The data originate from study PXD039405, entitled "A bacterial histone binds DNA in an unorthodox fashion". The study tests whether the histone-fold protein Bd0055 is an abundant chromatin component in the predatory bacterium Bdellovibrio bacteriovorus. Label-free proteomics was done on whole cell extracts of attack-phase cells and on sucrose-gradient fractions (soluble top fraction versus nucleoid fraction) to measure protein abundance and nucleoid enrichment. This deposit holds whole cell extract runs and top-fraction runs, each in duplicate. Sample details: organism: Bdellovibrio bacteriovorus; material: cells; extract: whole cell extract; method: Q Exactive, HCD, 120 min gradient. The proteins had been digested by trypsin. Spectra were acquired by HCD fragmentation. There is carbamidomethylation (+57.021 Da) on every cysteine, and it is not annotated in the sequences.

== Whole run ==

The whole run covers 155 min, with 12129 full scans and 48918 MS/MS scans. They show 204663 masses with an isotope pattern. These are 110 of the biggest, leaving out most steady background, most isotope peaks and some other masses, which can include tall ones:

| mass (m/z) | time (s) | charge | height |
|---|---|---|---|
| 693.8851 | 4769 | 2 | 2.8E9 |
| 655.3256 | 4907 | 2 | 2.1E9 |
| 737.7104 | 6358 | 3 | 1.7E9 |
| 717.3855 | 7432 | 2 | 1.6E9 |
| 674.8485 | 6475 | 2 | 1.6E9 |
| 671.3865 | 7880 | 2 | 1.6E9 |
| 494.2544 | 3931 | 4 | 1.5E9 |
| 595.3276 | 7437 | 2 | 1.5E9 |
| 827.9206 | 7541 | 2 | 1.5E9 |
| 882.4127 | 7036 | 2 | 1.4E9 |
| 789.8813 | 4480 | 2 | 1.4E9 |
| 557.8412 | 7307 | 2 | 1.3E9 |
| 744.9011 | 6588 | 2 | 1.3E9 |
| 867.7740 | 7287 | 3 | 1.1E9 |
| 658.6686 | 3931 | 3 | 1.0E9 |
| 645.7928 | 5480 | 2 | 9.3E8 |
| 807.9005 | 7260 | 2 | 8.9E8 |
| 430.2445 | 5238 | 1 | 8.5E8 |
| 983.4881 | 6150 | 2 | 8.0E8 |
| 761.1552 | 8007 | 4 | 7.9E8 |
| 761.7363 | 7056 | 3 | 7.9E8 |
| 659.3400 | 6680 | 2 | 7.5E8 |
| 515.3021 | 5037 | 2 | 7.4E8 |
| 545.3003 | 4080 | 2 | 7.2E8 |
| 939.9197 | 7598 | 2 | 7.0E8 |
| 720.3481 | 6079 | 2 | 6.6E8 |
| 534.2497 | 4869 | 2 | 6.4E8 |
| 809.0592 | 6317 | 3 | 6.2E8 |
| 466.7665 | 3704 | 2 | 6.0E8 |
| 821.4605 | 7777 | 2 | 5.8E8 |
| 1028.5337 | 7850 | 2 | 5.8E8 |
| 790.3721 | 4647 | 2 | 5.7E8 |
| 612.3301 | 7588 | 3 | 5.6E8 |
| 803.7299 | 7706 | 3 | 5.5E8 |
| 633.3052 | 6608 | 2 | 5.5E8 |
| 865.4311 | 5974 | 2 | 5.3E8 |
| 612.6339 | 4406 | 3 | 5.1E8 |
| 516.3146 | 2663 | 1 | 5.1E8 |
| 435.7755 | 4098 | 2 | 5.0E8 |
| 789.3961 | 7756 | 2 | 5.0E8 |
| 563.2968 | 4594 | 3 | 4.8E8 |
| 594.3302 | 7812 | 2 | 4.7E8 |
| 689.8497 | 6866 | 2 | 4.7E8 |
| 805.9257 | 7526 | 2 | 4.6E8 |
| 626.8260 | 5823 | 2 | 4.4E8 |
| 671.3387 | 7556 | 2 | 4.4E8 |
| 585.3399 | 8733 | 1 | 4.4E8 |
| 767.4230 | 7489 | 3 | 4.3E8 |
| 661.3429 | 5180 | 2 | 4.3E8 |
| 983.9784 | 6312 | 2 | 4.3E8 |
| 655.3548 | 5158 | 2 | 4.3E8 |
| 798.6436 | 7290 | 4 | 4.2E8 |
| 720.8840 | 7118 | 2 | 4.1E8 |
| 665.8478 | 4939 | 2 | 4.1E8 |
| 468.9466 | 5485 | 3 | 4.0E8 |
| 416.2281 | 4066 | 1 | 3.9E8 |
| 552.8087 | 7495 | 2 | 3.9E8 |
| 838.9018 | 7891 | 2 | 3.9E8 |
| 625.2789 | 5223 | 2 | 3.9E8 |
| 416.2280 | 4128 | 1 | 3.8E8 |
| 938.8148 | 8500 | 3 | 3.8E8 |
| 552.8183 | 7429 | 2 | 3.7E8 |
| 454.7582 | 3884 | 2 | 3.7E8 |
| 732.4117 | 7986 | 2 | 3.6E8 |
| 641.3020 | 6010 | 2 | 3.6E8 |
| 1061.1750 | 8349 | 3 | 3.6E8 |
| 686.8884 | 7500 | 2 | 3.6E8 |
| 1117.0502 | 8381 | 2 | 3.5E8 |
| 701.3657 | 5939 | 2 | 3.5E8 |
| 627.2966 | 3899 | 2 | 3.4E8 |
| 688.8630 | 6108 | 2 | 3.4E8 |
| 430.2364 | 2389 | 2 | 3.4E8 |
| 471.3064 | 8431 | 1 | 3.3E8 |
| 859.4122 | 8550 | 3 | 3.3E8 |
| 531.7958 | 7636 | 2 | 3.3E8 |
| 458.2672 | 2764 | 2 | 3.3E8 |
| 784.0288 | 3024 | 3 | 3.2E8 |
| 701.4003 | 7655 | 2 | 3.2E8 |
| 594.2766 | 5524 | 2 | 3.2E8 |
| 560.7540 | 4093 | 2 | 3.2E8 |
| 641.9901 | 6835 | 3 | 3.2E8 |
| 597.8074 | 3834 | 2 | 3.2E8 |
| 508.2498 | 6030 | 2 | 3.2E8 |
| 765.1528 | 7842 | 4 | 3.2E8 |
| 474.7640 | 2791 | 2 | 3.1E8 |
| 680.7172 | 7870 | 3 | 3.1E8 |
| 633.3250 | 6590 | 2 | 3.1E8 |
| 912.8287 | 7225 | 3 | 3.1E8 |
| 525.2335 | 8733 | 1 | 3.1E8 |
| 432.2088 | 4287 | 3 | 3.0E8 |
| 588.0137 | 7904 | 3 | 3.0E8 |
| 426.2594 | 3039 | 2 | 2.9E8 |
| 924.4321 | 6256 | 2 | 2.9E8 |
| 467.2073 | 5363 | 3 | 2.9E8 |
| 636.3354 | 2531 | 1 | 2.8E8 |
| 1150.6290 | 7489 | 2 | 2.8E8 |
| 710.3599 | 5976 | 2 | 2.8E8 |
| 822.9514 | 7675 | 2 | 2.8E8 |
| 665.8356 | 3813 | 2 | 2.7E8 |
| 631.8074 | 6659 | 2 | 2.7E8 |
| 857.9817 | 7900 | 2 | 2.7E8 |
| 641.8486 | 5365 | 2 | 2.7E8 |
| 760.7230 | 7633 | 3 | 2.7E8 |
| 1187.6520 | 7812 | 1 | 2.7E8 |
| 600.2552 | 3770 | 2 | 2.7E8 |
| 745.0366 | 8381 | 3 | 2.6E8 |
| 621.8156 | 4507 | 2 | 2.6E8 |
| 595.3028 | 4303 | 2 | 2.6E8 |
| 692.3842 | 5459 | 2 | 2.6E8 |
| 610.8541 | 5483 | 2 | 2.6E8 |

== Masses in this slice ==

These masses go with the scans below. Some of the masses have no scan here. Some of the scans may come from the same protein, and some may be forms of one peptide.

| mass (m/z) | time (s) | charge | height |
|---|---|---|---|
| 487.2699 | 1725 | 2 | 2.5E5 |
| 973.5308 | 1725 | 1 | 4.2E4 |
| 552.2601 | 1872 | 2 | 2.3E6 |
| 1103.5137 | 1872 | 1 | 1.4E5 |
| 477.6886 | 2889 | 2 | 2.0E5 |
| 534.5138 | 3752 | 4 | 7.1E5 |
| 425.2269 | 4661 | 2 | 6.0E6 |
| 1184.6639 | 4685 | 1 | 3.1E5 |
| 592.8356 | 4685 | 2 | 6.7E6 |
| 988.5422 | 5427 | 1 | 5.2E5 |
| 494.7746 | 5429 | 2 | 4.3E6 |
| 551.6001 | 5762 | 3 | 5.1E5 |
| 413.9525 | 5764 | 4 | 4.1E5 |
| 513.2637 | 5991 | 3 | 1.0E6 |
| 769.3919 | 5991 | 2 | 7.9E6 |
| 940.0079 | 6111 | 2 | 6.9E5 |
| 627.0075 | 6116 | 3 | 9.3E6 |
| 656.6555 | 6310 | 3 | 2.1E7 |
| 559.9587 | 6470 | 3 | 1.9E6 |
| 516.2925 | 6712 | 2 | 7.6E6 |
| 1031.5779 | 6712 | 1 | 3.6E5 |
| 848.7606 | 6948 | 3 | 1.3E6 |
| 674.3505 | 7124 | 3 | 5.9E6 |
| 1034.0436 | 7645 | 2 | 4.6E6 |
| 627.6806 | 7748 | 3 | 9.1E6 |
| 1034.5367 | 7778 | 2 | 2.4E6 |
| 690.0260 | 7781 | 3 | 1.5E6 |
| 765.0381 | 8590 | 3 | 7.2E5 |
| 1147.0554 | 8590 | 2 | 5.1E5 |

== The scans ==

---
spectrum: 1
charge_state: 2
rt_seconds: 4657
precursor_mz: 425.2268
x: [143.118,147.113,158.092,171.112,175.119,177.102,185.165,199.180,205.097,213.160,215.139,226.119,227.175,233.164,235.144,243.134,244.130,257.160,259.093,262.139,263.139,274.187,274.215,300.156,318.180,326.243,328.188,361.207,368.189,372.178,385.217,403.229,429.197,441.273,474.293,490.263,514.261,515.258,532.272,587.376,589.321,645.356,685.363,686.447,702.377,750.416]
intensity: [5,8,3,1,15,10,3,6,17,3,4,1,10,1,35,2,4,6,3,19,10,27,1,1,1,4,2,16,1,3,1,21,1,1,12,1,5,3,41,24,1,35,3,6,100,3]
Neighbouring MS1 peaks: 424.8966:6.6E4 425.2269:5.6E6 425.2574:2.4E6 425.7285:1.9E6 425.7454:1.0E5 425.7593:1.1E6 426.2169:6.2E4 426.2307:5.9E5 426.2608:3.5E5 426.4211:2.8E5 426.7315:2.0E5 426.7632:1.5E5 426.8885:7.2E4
Assigned peaks: {"y6": 702.377, "y4": 532.272, "y5": 645.356, "y2": 274.187, "y3": 403.229, "b2": 205.097, "y1": 175.119, "a2": 177.102, "y2-17": 257.160, "y4-18": 514.261, "int. GL-28": 143.118, "int. LE-28": 215.139, "y1-17": 158.092, "int. LEE": 372.178, "int. EE": 259.093, "int. LE": 243.134, "int. GLE": 300.156, "y3-18": 385.217, "int. GL": 171.112, "int. GLEE": 429.197, "b3": 318.180}
Sequence: FGLEEVR (confidence 0.99)
Source protein: Aspartate-semialdehyde dehydrogenase (asd, Q6MQI2)
Likely also present: YVILVDK/2 at m/z 425.26, with y1 147.113, y2 262.139, b2 263.139, y3 361.207, y4 474.293, y5 587.376, y6 686.447

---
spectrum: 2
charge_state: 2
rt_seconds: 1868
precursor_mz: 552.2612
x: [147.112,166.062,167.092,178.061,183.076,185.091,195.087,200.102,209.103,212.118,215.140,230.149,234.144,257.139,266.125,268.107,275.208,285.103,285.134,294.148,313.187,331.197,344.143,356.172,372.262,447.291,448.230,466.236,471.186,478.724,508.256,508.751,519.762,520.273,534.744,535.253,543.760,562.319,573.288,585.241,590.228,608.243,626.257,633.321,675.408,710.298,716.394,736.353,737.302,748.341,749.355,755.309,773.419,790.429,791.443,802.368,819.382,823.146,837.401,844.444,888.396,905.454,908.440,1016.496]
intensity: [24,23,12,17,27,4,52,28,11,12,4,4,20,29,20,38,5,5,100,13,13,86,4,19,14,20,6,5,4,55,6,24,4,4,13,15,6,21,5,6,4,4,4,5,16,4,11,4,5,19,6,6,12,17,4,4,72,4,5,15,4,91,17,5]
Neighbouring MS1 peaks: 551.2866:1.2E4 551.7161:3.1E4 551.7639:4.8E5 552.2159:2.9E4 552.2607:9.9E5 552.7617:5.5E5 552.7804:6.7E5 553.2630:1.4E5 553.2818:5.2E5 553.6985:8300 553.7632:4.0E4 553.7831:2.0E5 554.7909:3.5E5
Assigned peaks: {"b2": 285.134, "y3": 331.197, "y8": 819.382, "y9^2": 478.724, "a2": 257.139, "y1": 147.112, "y2": 234.144, "y7": 748.341, "b3": 356.172, "y3-18": 313.187, "int. HA": 209.103, "b7-18": 755.309, "b5": 585.241, "y6": 633.321, "int. PS": 185.091}
Sequence: FHADNSTPSK (confidence 0.99)
Source protein: Putative esterase/lipase (Bd0737, Q6MPV3)
Likely also present: AQDDLDTAKK/2 at m/z 552.78, with b2 200.102, y2 275.208, y4 447.291, y5 562.319, y7 790.429, y8 905.454

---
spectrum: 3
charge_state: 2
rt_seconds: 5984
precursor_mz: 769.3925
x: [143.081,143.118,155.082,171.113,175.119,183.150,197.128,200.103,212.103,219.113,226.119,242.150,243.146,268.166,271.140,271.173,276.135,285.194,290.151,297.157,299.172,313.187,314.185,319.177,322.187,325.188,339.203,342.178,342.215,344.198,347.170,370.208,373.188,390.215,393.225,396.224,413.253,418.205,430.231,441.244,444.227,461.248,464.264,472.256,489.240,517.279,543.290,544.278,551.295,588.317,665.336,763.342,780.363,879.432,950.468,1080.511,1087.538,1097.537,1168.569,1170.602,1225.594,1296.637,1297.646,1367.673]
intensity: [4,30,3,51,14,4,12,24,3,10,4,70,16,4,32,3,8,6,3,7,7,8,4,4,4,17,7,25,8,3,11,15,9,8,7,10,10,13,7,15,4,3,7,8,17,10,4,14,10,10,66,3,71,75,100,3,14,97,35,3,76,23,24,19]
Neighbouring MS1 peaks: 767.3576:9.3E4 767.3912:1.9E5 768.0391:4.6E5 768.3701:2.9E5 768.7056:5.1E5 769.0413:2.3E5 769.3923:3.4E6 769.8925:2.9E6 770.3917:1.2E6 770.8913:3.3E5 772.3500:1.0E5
Assigned peaks: {"y9": 950.468, "y10": 1097.537, "y12": 1225.594, "y8": 879.432, "y7": 780.363, "b3": 242.150, "y6": 665.336, "b2": 171.113, "y11": 1168.569, "int. AAGA": 271.140, "a2": 143.118, "y13 isotope": 1297.646, "int. AAG": 200.103, "y13": 1296.637, "y14": 1367.673, "b5": 370.208, "b6": 441.244, "y1": 175.119, "int. AGAF": 347.170, "a6": 413.253, "b7": 588.317, "int. AF": 219.113, "y5": 551.295, "b4": 313.187, "a5": 342.215, "int. GAF": 276.135, "int. VAAG": 299.172, "y4": 464.264, "y3": 393.225, "a4": 285.194, "y2": 322.187, "int. AA": 143.081, "y10-17": 1080.511, "int. AFA": 290.151, "y7-17": 763.342}
Sequence: AVAAGAFAVDNSAAFR (confidence 0.99)
Source protein: Aspartate-semialdehyde dehydrogenase (asd, Q6MQI2)

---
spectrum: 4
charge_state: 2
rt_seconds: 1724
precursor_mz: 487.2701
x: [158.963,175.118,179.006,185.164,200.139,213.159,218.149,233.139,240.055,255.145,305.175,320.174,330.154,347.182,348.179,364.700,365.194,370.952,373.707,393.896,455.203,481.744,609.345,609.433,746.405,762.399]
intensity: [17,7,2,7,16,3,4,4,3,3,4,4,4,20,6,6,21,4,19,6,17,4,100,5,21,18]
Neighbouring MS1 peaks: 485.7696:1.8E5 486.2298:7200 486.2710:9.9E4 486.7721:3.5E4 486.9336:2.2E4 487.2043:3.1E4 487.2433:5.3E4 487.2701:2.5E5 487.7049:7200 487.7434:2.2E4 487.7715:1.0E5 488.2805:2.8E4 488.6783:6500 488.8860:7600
Assigned peaks: {"y5": 609.345, "b3": 365.194, "y6": 746.405, "b3-18": 347.182, "y6^2": 373.707, "a2": 200.139, "y1": 175.118, "y6-18^2": 364.700, "y5^2": 305.175}
Sequence: NIHPVTHR (confidence 0.90)
Source protein: Putative esterase/lipase (Bd0737, Q6MPV3)

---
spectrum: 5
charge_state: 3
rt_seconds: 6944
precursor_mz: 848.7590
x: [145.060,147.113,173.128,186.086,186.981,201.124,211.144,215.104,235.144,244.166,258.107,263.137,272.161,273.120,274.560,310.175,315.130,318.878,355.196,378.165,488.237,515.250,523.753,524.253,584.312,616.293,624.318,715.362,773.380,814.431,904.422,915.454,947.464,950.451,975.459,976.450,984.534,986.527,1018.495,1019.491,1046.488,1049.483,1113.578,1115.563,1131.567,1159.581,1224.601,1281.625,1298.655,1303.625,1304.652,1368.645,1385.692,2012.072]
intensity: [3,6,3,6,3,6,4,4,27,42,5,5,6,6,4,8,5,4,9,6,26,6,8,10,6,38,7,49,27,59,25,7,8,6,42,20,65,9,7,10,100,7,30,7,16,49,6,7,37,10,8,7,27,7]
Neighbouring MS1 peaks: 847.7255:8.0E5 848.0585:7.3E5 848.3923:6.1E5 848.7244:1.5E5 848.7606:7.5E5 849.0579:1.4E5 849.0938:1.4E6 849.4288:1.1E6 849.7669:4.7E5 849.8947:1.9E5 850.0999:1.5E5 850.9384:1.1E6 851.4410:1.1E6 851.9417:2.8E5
Assigned peaks: {"b10": 1046.488, "y9": 984.534, "y7": 814.431, "y6": 715.362, "b11": 1159.581, "y2": 244.166, "b9": 975.459, "y5": 616.293, "y12": 1298.655, "y10": 1113.578, "b7": 773.380, "y13": 1385.692, "y4": 488.237, "b8": 904.422, "b13": 1303.625, "b10^2 isotope": 524.253, "y3-18": 355.196, "a9": 947.464, "b10^2": 523.753, "y13-17": 1368.645, "y12-17": 1281.625, "a10": 1018.495, "b18^2": 915.454, "int. SGQ": 273.120, "y11-17": 1224.601, "int. GQ": 186.086, "y1": 147.113, "int. ALS": 272.161, "int. LS": 201.124, "int. GQE": 315.130, "int. QE": 258.107, "int. SG": 145.060, "int. LS-28": 173.128}
Sequence: SVSRDEVMAALSGQEGIVVQDEPK (confidence 0.99)
Source protein: Aspartate-semialdehyde dehydrogenase (asd, Q6MQI2)

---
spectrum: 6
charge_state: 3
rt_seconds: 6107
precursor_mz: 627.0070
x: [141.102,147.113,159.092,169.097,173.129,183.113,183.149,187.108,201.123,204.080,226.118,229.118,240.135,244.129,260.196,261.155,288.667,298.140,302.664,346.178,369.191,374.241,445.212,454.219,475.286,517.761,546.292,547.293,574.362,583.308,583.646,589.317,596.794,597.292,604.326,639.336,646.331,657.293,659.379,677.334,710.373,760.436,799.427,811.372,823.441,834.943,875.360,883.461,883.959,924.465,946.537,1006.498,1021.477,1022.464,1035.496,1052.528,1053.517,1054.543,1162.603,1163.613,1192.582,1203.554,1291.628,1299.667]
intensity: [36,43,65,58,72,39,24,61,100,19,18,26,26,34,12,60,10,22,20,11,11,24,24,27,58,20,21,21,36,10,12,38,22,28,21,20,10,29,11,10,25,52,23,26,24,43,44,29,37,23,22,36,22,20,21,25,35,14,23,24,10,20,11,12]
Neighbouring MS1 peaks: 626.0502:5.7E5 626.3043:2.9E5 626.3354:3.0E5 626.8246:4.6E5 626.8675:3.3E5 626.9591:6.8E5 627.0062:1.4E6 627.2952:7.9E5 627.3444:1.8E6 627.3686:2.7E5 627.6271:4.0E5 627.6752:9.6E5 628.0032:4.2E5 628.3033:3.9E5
Assigned peaks: {"immonium W": 159.092, "y2": 261.155, "y4": 475.286, "y6": 760.436, "y1": 147.113, "y15^2": 834.943, "y16^2 isotope": 883.959, "y5": 574.362, "y2-17": 244.129, "y16^2": 883.461, "y10 isotope": 1163.613, "y3": 374.241, "a2": 183.149, "y10": 1162.603, "y14^2": 799.427, "y8": 946.537, "y11": 1299.667, "y12-17^2": 677.334}
Sequence: IPALNAHSESVWVTLNK (confidence 0.99)
Source protein: Aspartate-semialdehyde dehydrogenase (asd, Q6MQI2)

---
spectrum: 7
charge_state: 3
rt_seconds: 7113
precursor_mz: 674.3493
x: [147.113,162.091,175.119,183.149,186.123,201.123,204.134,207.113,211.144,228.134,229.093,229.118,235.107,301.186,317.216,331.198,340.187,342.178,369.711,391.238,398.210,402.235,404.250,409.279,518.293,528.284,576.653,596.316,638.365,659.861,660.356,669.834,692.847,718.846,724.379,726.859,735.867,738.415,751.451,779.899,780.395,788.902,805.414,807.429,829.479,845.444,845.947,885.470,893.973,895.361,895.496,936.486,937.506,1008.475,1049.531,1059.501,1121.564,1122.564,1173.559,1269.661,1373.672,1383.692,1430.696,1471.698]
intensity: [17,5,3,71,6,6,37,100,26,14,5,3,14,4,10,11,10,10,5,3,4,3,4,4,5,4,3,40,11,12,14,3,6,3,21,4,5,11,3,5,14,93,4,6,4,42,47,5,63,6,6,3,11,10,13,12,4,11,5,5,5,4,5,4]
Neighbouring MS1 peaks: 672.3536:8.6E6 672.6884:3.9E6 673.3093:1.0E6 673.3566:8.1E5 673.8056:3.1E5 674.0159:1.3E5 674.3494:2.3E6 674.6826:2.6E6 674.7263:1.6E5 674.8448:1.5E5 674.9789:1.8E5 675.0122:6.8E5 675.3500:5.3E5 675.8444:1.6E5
Assigned peaks: {"a2": 207.113, "y14^2": 788.902, "int. PI-28": 183.149, "y16^2": 893.973, "y15^2 isotope": 845.947, "y15^2": 845.444, "y16^3": 596.316, "y2": 204.134, "int. PI": 211.144, "y13^2": 724.379, "y1": 147.113, "b2": 235.107, "y14-17^2": 780.395, "y10": 1049.531, "y12^2": 659.861, "int. PIEELR": 738.415, "int. PIE": 340.187, "y3": 317.216, "int. SL": 201.123, "y2-18": 186.123, "y14-18^2": 779.899, "y5": 518.293, "b11-18": 1269.661, "y4": 404.250}
Sequence: SFPIEELRPFASENSLGK (confidence 0.99)
Source protein: Aspartate-semialdehyde dehydrogenase (asd, Q6MQI2)
Likely also present: NNLLTPGPDTGISLQVAPSK/3 at m/z 674.70, with b2 229.093, y3 331.198, b3 342.178, y4 402.235, y8 829.479

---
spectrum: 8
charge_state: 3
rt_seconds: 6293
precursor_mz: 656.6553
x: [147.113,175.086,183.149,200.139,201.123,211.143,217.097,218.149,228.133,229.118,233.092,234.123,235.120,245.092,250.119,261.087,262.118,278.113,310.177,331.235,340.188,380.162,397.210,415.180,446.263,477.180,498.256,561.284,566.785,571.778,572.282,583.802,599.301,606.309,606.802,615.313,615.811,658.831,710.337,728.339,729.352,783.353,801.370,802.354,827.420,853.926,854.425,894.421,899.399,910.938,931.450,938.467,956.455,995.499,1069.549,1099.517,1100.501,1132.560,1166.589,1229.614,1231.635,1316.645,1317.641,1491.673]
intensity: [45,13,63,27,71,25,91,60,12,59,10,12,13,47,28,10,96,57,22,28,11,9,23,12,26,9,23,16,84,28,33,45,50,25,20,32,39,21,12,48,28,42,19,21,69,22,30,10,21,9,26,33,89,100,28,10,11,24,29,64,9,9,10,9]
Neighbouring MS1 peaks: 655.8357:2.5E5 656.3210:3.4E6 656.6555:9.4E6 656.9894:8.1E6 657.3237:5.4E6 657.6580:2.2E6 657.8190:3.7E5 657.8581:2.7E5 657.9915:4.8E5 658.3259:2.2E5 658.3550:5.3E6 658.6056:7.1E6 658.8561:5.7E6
Assigned peaks: {"y9": 995.499, "b2": 262.118, "y10^2": 566.785, "y2-17": 201.123, "y11": 1229.614, "y2": 218.149, "int. ID": 229.118, "int. NY": 278.113, "b2-17": 245.092, "y1": 147.113, "y11^2 isotope": 615.811, "y8": 938.467, "y11^2": 615.313, "y15^2 isotope": 854.425, "y3": 331.235, "int. NY-28": 250.119, "y2-18": 200.139, "y4": 446.263, "y11-18^2": 606.309, "y10": 1132.560, "y9^2": 498.256, "y15^2": 853.926, "y12^2": 658.831, "y11-17^2": 606.802, "y5": 561.284, "int. PH": 235.120, "int. DDIA": 415.180, "int. NL": 228.133, "a2": 234.123, "y12 isotope": 1317.641, "y12": 1316.645, "y16^2": 910.938}
Sequence: FNYNLSPHGYTIDDIAK (confidence 0.99)
Source protein: Putative esterase/lipase (Bd0737, Q6MPV3)

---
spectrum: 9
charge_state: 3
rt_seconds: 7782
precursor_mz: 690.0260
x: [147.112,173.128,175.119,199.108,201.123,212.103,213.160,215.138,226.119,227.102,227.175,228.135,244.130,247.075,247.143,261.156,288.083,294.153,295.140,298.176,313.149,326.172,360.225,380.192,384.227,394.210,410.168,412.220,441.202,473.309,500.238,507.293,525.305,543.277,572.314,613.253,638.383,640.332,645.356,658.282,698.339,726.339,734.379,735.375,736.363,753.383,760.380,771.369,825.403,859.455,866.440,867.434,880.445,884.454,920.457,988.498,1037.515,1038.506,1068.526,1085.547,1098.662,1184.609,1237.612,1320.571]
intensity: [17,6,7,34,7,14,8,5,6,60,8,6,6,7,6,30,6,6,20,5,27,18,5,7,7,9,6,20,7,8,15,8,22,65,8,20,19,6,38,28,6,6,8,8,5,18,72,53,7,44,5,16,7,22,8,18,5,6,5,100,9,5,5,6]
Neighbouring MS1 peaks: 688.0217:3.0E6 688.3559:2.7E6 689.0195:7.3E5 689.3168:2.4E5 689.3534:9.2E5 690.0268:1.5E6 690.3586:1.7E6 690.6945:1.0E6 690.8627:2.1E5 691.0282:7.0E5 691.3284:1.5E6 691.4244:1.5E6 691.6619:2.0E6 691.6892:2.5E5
Assigned peaks: {"y10": 1085.547, "y7": 760.380, "y10^2": 543.277, "int. PE": 227.102, "b7": 771.369, "y8": 859.455, "y6": 645.356, "int. PE-28": 199.108, "y2": 261.156, "b6": 658.282, "int. PNT": 313.149, "int. PNTVL": 525.305, "b8": 884.454, "int. PNTV": 412.220, "int. PNT-18": 295.140, "int. PNTVLI": 638.383, "int. VPE": 326.172, "y9": 988.498, "y1": 147.112, "b8-17": 867.434, "int. PN": 212.103, "int. LI": 227.175, "y4": 473.309, "int. VL": 213.160, "b2": 247.075, "int. TV": 201.123, "int. N[Deamidated]GD": 288.083, "y2-17": 244.130, "int. TV-28": 173.128, "y10-17": 1068.526, "y3": 360.225, "b8-18": 866.440, "y11": 1184.609}
Sequence: MDPNTVLIVPEVN[Deamidated]GDLVNK (confidence 0.99)
Source protein: Aspartate-semialdehyde dehydrogenase (asd, Q6MQI2)

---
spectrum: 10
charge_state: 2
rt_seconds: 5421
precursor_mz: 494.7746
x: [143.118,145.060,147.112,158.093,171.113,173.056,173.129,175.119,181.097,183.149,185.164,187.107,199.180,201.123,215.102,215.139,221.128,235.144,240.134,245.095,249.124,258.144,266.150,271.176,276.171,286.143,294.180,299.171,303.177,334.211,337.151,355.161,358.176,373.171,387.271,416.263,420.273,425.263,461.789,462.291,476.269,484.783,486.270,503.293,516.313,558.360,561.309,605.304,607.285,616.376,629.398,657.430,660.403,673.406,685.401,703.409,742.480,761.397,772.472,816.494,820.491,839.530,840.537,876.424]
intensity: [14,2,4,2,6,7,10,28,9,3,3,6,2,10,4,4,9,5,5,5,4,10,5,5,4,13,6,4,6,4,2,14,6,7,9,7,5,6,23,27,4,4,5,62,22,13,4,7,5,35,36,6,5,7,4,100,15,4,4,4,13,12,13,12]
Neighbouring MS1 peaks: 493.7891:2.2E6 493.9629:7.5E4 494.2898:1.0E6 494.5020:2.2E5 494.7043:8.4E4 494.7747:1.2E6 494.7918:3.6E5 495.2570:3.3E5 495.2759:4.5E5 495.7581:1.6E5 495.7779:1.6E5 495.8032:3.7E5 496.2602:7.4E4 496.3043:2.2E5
Assigned peaks: {"y6": 703.409, "y4": 503.293, "y5": 616.376, "y1": 175.119, "b4-18": 355.161, "int. GL-28": 143.118, "b3": 286.143, "int. LS": 201.123, "int. LS-28": 173.129, "a3": 258.144, "y3": 416.263, "b2": 173.056, "b4": 373.171, "int. GL": 171.113, "y2": 303.177, "y6-18": 685.401, "y7": 816.494, "a2": 145.060, "y1-17": 158.093}
Sequence: DGLSISIQR (confidence 0.99)
Source protein: Putative esterase/lipase (Bd0737, Q6MPV3)
Likely also present: M[Oxidation]PLIEVIR/2 at m/z 493.79, with b2 245.095, b3 358.176, y3 387.271, y4 516.313, y5 629.398, y6 742.480, y7 839.530

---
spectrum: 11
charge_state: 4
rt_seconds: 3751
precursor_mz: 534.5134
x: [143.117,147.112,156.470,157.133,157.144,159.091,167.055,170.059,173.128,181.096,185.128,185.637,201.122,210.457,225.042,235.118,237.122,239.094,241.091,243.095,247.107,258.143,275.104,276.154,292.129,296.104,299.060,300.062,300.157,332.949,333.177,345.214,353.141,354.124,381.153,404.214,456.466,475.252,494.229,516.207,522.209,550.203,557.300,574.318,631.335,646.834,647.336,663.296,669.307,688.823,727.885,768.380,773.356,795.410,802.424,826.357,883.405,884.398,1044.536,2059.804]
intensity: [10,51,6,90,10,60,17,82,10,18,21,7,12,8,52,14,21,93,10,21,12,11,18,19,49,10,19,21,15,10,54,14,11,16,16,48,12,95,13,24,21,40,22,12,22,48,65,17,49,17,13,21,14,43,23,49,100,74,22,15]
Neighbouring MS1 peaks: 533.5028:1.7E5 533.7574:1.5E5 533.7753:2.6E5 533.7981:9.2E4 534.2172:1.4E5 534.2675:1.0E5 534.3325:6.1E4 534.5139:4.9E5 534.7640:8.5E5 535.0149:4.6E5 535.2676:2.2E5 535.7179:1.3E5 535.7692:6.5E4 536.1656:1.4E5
Assigned peaks: {"y5": 475.252, "y13^2 isotope": 647.336, "immonium W": 159.091, "y3": 333.177, "y1": 147.112, "b6-17": 826.357, "y13^2": 646.834, "y4": 404.214, "b4-17": 550.203, "y7": 631.335, "y6-17": 557.300, "y2": 276.154, "b11^2": 688.823, "b5-17": 663.296, "int. NEH": 381.153, "y6": 574.318, "y2-18": 258.143}
Sequence: WNEHIYPPHTTQGVAAGEK (confidence 0.99)
Source protein: Putative esterase/lipase (Bd0737, Q6MPV3)

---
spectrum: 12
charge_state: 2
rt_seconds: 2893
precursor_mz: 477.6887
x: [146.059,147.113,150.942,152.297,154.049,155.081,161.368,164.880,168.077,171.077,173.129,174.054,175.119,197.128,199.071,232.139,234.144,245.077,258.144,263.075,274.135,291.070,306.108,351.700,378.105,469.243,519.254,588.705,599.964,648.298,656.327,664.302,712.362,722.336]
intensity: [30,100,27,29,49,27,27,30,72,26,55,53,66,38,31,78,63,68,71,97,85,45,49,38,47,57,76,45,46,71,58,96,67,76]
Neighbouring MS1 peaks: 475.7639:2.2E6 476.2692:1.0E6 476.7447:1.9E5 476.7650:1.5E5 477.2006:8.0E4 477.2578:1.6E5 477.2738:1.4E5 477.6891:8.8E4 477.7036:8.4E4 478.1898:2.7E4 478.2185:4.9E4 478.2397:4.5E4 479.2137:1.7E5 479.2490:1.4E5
Assigned peaks: none
Sequence: not identified

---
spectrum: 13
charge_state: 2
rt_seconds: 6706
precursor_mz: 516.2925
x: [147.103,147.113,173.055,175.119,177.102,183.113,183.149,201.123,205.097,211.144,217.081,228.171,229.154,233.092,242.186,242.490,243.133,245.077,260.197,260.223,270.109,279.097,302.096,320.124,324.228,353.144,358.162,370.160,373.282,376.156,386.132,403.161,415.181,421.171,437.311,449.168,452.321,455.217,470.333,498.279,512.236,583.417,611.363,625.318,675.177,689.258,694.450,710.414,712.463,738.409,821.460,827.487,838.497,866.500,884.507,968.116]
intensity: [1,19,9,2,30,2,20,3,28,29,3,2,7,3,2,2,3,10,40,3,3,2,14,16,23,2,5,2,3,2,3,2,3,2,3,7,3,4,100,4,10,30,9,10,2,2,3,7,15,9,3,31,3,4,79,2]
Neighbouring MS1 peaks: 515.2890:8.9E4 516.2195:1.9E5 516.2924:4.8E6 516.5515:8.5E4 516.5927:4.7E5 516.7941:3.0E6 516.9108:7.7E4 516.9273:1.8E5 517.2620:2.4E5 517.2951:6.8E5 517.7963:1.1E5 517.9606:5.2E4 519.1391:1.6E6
Assigned peaks: {"y4": 470.333, "y8": 884.507, "y2": 260.197, "y7": 827.487, "a2": 177.102, "y5": 583.417, "int. LP": 211.144, "b2": 205.097, "int. LPI": 324.228, "int. LP-28": 183.149, "y1": 147.113, "b3": 320.124, "y6": 712.463, "int. GDE": 302.096, "int. DE": 245.077, "int. GD": 173.055, "b4": 449.168, "int. DEL": 358.162, "y8-18": 866.500, "int. DELP": 455.217, "y6-18": 694.450, "int. EL": 243.133, "y4-18": 452.321, "y3": 373.282, "int. DE-28": 217.081, "int. LPIL": 437.311, "int. GDEL": 415.181, "y2-18": 242.186, "a4": 421.171}
Sequence: FGDELPILK (confidence 0.99)
Source protein: Putative esterase/lipase (Bd0737, Q6MPV3)

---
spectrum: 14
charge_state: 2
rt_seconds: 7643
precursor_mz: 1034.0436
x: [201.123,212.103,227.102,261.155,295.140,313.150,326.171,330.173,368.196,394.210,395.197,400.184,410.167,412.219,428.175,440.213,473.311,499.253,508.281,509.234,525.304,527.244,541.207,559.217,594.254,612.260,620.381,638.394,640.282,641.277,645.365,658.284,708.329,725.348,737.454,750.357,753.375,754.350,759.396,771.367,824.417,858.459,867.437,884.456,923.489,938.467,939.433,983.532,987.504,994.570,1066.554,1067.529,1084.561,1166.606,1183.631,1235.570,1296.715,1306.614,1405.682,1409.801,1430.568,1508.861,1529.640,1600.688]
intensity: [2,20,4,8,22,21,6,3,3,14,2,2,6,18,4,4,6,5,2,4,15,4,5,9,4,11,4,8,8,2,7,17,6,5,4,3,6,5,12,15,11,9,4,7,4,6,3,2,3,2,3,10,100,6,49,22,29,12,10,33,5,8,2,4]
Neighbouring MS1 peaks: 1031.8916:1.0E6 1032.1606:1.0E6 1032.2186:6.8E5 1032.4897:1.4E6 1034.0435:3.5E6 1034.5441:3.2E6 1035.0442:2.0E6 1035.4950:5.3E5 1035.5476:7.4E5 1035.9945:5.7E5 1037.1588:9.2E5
Relative to scan 9, the neutral mass is about 0.98 Da lighter. Recurring here: scan 9's b6, b7, b8, y2, y4 and y6. Moved by the same mass: that scan's y7 to 759.396, y8 to 858.459, y9 to 987.504, y10 to 1084.561, y11 to 1183.631.
Assigned peaks: {"y10": 1084.561, "y11": 1183.631, "y13": 1409.801, "y12": 1296.715, "int. PNT-18": 295.140, "int. PNT": 313.150, "int. PN": 212.103, "int. PNTV": 412.219, "b6": 658.284, "int. PNTVL": 525.304, "b7": 771.367, "y7": 759.396, "int. PEVNGD": 612.260, "y10-17": 1067.529, "b13-17": 1405.682, "y8": 858.459, "b5": 559.217, "y14": 1508.861, "y2": 261.155, "b6-18": 640.282, "y6": 645.365, "b8": 884.456, "y4": 473.311, "y11-17": 1166.606, "int. VPE": 326.171, "b5-18": 541.207, "b7-17": 754.350, "b8-17": 867.437, "int. PE": 227.102, "int. PEVN": 440.213, "int. DPNT": 428.175, "y10-18": 1066.554, "y9": 987.504, "b9": 983.532, "int. EVNG": 400.184, "int. TV": 201.123}
Sequence: MDPNTVLIVPEVNGDLVNK (confidence 0.99)
Source protein: Aspartate-semialdehyde dehydrogenase (asd, Q6MQI2)

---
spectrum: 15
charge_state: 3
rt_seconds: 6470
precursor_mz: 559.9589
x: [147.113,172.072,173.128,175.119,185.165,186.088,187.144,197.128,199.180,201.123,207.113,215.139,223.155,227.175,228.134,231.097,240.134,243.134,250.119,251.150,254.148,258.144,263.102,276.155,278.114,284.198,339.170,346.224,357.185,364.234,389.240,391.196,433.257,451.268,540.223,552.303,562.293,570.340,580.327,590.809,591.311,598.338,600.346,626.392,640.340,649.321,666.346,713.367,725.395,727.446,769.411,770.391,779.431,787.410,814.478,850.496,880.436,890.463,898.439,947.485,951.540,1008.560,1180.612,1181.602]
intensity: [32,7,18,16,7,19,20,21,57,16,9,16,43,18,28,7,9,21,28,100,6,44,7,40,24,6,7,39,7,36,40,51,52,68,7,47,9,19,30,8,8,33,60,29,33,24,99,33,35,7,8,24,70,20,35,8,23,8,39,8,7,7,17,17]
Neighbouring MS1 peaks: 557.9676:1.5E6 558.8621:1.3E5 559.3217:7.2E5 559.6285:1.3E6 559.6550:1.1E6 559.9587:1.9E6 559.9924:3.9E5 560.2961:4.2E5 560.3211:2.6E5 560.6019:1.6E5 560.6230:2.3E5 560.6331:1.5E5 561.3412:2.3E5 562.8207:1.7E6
Assigned peaks: {"b2": 251.150, "y5": 666.346, "y6": 779.431, "b4": 451.268, "int. LL-28": 199.180, "b4-18": 433.257, "int. INY": 391.196, "y4": 552.303, "y2-18": 258.144, "a2": 223.155, "y3": 389.240, "y2": 276.155, "b8": 898.439, "b3-18": 346.224, "b3": 364.234, "b6": 713.367, "b5": 598.338, "y1": 147.113, "b5-18": 580.327, "int. NY-28": 250.119, "int. IN": 228.134, "int. NY": 278.114, "b7": 770.391, "y5-17": 649.321, "b8-18": 880.436, "int. LE": 243.134, "int. GQ": 186.088, "a5": 570.340, "int. LS-28": 173.128, "int. LL": 227.175, "int. LE-28": 215.139, "int. LS": 201.123, "y7-17": 890.463, "y8-17": 947.485, "b6^2": 357.185, "int. FD": 263.102}
Sequence: HLLSFDGQINYLEK as its M+1 isotope (confidence 0.99)
Source protein: Putative esterase/lipase (Bd0737, Q6MPV3)

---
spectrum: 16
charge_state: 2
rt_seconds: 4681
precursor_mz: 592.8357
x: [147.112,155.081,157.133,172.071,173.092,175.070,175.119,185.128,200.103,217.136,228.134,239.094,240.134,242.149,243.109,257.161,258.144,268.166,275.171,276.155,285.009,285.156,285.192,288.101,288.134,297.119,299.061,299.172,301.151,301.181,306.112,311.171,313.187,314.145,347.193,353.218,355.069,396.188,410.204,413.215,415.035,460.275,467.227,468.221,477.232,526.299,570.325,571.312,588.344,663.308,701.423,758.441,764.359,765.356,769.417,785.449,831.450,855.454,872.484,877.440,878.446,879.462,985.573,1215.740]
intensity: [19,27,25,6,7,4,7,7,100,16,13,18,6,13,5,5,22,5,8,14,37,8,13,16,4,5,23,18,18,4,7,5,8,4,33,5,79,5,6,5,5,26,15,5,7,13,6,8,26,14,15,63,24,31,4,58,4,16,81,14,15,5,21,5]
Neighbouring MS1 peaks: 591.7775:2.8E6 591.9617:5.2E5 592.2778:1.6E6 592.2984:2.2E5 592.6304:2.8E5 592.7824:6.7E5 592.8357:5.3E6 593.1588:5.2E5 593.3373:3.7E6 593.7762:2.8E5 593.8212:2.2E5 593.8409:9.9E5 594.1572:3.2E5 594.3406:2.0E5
Assigned peaks: {"b3": 200.103, "y8": 872.484, "y7": 758.441, "y3": 347.193, "y5": 588.344, "y4": 460.275, "int. AL-28": 157.133, "y2-18": 258.144, "y9": 985.573, "y1": 147.112, "int. ALN": 299.172, "y8-17": 855.454, "b6-17": 467.227, "y6": 701.423, "y2": 276.155, "int. IQ": 242.149, "a4": 285.192, "int. LN": 228.134, "b4": 313.187, "y5-17": 571.312, "int. LNG": 285.156, "int. AL": 185.128, "int. NG": 172.071, "b5-17": 410.204, "y5-18": 570.325, "int. NGIQ": 413.215}
Sequence: GAALNGIQIAEK (confidence 0.99)
Source protein: Aspartate-semialdehyde dehydrogenase (asd, Q6MQI2)
Likely also present: SSMITWSDQK/2 at m/z 591.78, with b2 175.070, y2 275.171, b3 306.112, y4 477.232, y5 663.308, y6 764.359, y7 877.440

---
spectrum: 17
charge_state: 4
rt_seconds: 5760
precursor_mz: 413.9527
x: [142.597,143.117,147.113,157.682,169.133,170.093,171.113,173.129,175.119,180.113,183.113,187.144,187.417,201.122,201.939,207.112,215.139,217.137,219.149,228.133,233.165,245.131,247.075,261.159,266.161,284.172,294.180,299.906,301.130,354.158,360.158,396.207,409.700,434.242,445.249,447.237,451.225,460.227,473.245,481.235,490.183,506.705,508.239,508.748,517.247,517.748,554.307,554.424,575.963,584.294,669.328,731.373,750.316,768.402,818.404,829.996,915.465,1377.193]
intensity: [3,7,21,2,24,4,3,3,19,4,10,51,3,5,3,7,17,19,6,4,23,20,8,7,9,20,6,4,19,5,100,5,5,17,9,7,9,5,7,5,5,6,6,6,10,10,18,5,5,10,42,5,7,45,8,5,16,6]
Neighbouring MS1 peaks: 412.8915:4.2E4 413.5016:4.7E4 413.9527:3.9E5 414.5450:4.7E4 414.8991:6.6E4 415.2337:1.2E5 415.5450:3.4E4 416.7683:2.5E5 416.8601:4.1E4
Assigned peaks: {"b3": 360.158, "y1": 147.113, "b2": 245.131, "y2": 284.172, "a2": 217.137, "y4": 584.294, "y9^2 isotope": 517.748, "y9^2": 517.247, "y2-18": 266.161, "y7-18^2": 451.225, "a4": 445.249, "y6": 818.404, "y3": 447.237, "b4": 473.245, "y9-18^2": 508.239, "y7^2": 460.227, "y5": 731.373, "y6^2": 409.700}
Sequence: LMDLFGGTSFHYHK (confidence 0.99)
Source protein: Putative esterase/lipase (Bd0737, Q6MPV3)

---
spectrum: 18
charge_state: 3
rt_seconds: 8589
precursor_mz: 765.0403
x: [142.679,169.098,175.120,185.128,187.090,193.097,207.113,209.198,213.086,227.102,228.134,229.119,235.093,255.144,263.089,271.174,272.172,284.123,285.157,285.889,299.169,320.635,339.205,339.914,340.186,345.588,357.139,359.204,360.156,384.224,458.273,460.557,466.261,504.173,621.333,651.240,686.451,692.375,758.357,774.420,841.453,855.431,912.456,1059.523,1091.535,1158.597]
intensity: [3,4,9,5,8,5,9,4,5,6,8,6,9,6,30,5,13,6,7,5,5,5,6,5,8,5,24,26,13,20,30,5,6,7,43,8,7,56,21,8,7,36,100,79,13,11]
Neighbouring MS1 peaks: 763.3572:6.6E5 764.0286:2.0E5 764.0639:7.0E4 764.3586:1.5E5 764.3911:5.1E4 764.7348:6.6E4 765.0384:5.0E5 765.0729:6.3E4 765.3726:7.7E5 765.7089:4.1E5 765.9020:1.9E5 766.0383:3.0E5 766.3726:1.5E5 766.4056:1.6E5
Assigned peaks: {"y8": 912.456, "y9": 1059.523, "y6": 692.375, "y5": 621.333, "y7": 855.431, "y4": 458.273, "b2": 263.089, "y3": 359.204, "b7": 758.357, "y2": 272.172, "y10": 1158.597, "y1": 175.120, "a2": 235.093, "int. PEI": 340.186, "int. GPE": 284.123, "y2-17": 255.144, "int. PE": 227.102}
Sequence: MMVGPEIFETVFGYAYVSPR (confidence 0.99)
Source protein: Putative esterase/lipase (Bd0737, Q6MPV3)

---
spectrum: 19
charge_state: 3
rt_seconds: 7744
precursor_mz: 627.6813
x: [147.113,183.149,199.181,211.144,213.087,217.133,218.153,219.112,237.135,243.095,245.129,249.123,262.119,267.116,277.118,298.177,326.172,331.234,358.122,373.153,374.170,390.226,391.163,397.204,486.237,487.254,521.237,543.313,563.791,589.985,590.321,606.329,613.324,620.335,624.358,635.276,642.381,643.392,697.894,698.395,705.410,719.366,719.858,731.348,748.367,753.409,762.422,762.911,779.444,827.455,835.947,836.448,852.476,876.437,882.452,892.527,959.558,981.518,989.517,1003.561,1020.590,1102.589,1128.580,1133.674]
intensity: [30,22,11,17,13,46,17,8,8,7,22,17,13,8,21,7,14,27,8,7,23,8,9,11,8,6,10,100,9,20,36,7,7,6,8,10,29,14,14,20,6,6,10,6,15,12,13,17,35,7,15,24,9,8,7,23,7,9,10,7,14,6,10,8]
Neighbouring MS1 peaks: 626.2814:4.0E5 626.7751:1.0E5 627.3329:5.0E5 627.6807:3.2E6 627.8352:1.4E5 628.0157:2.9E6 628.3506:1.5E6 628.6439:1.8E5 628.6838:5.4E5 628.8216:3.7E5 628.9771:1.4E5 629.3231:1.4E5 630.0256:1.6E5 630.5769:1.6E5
Assigned peaks: {"y5": 543.313, "int. PF-28": 217.133, "y15^3 isotope": 590.321, "y7": 779.444, "y1": 147.113, "y6": 642.381, "y3": 331.234, "y14^2 isotope": 836.448, "y8": 892.527, "int. PFE": 374.170, "a2": 183.149, "int. PF": 245.129, "int. FE": 277.118, "y12^2 isotope": 698.395, "y15^3": 589.985, "b2": 211.144, "int. FE-28": 249.123, "y2": 218.153, "y14^2": 835.947, "b6": 748.367, "y9": 1020.590, "y12^2": 697.894, "int. PDL": 326.172, "int. FN": 262.119, "y13^2": 762.422, "int. PD": 213.087, "y13-18^2": 753.409, "b8": 989.517, "int. PFEF": 521.237, "int. EFN": 391.163, "int. HV": 237.135, "y7^2": 390.226, "y10": 1133.674, "y11^2": 624.358, "int. EFN-18": 373.153, "y9-17": 1003.561, "b10^2": 620.335, "b9": 1102.589, "b4": 487.254, "b6-17": 731.348}
Sequence: LPFEFNLQIHVPDLAK (confidence 0.99)
Source protein: Putative esterase/lipase (Bd0737, Q6MPV3)

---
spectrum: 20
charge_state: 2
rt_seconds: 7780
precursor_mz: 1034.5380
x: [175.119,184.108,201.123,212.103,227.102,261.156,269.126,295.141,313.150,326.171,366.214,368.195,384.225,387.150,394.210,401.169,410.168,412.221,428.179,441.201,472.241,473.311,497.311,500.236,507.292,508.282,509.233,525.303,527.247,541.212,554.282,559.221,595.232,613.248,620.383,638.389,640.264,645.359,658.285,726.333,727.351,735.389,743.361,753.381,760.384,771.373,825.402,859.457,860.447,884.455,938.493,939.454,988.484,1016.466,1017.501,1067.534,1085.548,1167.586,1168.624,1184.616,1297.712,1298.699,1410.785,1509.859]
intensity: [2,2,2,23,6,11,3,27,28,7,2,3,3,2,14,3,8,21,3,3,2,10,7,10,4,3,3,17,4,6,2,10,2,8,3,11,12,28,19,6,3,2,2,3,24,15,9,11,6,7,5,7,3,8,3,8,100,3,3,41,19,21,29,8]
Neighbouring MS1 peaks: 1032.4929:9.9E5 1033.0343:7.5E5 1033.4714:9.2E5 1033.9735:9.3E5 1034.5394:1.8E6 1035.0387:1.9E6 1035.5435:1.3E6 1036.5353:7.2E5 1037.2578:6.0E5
Same neutral mass as scan 9, at another charge and at about the same time. The peaks in common include scan 9's y2, y4, y6, y7, y8, y9, y10 and y11.
Assigned peaks: {"y10": 1085.548, "y11": 1184.616, "y13": 1410.785, "y6": 645.359, "int. PNT": 313.150, "int. PNT-18": 295.141, "y7": 760.384, "int. PN": 212.103, "int. PNTV": 412.221, "y12": 1297.712, "b6": 658.285, "int. PNTVL": 525.303, "b7": 771.373, "y8": 859.457, "y2": 261.156, "int. PNTVLI": 638.389, "y4": 473.311, "b5": 559.221, "int. PEVN[Deamidated]GD": 613.248, "y10-18": 1067.534, "y14": 1509.859, "b8": 884.455, "int. VPE": 326.171, "b5-18": 541.212, "int. PE": 227.102, "int. PEVN[Deamidated]": 441.201, "int. EVN[Deamidated]G": 401.169, "y11-17": 1167.586, "int. DPNT": 428.179, "y9": 988.484, "int. PN-28": 184.108, "y7-17": 743.361, "int. VN[Deamidated]GD": 387.150, "int. TV": 201.123}
Sequence: MDPNTVLIVPEVN[Deamidated]GDLVNK (confidence 0.99)
Source protein: Aspartate-semialdehyde dehydrogenase (asd, Q6MQI2)

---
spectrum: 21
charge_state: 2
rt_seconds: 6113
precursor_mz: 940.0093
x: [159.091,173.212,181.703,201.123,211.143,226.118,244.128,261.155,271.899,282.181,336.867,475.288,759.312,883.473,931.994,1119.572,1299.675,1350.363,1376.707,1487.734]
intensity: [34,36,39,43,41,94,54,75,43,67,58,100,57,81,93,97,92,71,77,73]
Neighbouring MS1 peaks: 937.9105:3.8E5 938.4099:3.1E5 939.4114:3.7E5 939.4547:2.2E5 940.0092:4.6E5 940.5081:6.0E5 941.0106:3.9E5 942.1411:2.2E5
Same neutral mass as scan 6, in a different charge state and at about the same time. Recurring here: scan 6's y2, y4, y11 and y16^2.
Assigned peaks: {"y4": 475.288, "b11": 1119.572, "y11": 1299.675, "y16^2": 883.473, "y2": 261.155, "b3": 282.181, "y2-17": 244.128, "int. VT": 201.123, "b2": 211.143, "immonium W": 159.091}
Sequence: IPALNAHSESVWVTLNK (confidence 0.90)
Source protein: Aspartate-semialdehyde dehydrogenase (asd, Q6MQI2)

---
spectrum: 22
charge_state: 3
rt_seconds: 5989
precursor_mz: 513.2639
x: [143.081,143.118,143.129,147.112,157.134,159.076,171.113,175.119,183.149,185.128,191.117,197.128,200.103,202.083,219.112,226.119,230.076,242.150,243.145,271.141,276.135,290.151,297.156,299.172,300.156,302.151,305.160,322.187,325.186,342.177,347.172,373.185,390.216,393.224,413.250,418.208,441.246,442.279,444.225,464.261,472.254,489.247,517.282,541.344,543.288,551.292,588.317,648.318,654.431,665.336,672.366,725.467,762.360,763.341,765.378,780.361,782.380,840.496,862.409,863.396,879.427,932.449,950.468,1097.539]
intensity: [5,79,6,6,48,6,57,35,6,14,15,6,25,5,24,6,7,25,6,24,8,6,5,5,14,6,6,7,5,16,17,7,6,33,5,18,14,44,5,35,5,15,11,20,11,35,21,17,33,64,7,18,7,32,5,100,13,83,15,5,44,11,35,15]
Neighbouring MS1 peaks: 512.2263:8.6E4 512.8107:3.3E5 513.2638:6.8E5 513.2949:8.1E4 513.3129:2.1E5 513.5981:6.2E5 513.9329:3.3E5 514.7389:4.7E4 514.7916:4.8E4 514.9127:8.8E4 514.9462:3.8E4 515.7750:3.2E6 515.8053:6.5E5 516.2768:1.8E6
The same neutral mass as scan 3, in a different charge state and at about the same time. The peaks in common include that scan's y3, y4, y5, y6, y7, y8, y9 and y10.
Assigned peaks: {"y7": 780.361, "a2": 143.118, "y6": 665.336, "b2": 171.113, "y8": 879.427, "y4": 464.261, "y1": 175.119, "y9": 950.468, "y5": 551.292, "y3": 393.224, "y7-17": 763.341, "int. AAG": 200.103, "b3": 242.150, "int. AAGA": 271.141, "int. AF": 219.112, "b7": 588.317, "int. AGAF": 347.172, "int. AF-28": 191.117, "y10": 1097.539, "y8-17": 862.409, "b6": 441.246, "y9-18": 932.449, "int. GAF": 276.135, "int. DN": 230.076, "y2": 322.187, "y7-18": 762.360, "int. SA": 159.076, "int. AFA": 290.151, "y2-17": 305.160, "a6": 413.250, "int. AA": 143.081, "int. VAAG": 299.172, "int. NS": 202.083}
Sequence: AVAAGAFAVDNSAAFR (confidence 0.99)
Source protein: Aspartate-semialdehyde dehydrogenase (asd, Q6MQI2)
Likely also present: AIDALVPIGR/2 at m/z 512.81, with b2 185.128, b3 300.156, y4 442.279, y5 541.344, y6 654.431, y7 725.467, y8 840.496

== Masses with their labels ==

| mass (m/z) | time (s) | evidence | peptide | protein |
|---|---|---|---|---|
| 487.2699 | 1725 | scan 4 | NIHPVTHR | Putative esterase/lipase (Q6MPV3) |
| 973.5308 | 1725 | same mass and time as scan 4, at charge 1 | NIHPVTHR | Putative esterase/lipase (Q6MPV3) |
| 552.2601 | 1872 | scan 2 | FHADNSTPSK | Putative esterase/lipase (Q6MPV3) |
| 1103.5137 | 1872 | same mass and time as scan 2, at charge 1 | FHADNSTPSK | Putative esterase/lipase (Q6MPV3) |
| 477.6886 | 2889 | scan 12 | unknown | - |
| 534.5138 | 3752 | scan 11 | WNEHIYPPHTTQGVAAGEK | Putative esterase/lipase (Q6MPV3) |
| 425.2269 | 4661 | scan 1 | FGLEEVR | asd |
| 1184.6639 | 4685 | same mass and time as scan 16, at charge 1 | GAALNGIQIAEK | asd |
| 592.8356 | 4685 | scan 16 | GAALNGIQIAEK | asd |
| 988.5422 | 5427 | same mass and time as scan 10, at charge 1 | DGLSISIQR | Putative esterase/lipase (Q6MPV3) |
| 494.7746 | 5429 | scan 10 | DGLSISIQR | Putative esterase/lipase (Q6MPV3) |
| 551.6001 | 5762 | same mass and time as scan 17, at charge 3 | LMDLFGGTSFHYHK | Putative esterase/lipase (Q6MPV3) |
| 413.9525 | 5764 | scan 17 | LMDLFGGTSFHYHK | Putative esterase/lipase (Q6MPV3) |
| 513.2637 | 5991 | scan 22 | AVAAGAFAVDNSAAFR | asd |
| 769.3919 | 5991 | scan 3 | AVAAGAFAVDNSAAFR | asd |
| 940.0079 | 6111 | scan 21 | IPALNAHSESVWVTLNK | asd |
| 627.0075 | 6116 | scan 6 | IPALNAHSESVWVTLNK | asd |
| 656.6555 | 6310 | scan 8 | FNYNLSPHGYTIDDIAK | Putative esterase/lipase (Q6MPV3) |
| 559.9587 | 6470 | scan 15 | HLLSFDGQINYLEK as its M+1 isotope | Putative esterase/lipase (Q6MPV3) |
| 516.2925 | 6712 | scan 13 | FGDELPILK | Putative esterase/lipase (Q6MPV3) |
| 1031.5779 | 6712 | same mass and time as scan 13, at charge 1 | FGDELPILK | Putative esterase/lipase (Q6MPV3) |
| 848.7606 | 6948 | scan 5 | SVSRDEVMAALSGQEGIVVQDEPK | asd |
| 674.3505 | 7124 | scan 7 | SFPIEELRPFASENSLGK | asd |
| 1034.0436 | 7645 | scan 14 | MDPNTVLIVPEVNGDLVNK | asd |
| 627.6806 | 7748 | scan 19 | LPFEFNLQIHVPDLAK | Putative esterase/lipase (Q6MPV3) |
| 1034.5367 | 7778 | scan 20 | MDPNTVLIVPEVN[Deamidated]GDLVNK | asd |
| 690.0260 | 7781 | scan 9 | MDPNTVLIVPEVN[Deamidated]GDLVNK | asd |
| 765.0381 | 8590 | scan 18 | MMVGPEIFETVFGYAYVSPR | Putative esterase/lipase (Q6MPV3) |
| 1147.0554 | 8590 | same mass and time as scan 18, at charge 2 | MMVGPEIFETVFGYAYVSPR | Putative esterase/lipase (Q6MPV3) |

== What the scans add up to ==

- Scans 1, 3, 5, 6, 7, 9, 14, 16, 20, 21 and 22: 7 peptides of Aspartate-semialdehyde dehydrogenase (asd, Q6MQI2). These scans cover residues 19-36, 77-111, 139-145, 228-268 and 311-322 of its 326 residues.
- Scans 2, 4, 8, 10, 11, 13, 15, 17, 18 and 19: 10 peptides of Putative esterase/lipase (Bd0737, Q6MPV3). These scans cover residues 46-71, 81-89, 227-245, 254-262, 316-332, 398-417, 465-472, 474-487 and 497-510 of its 600 residues.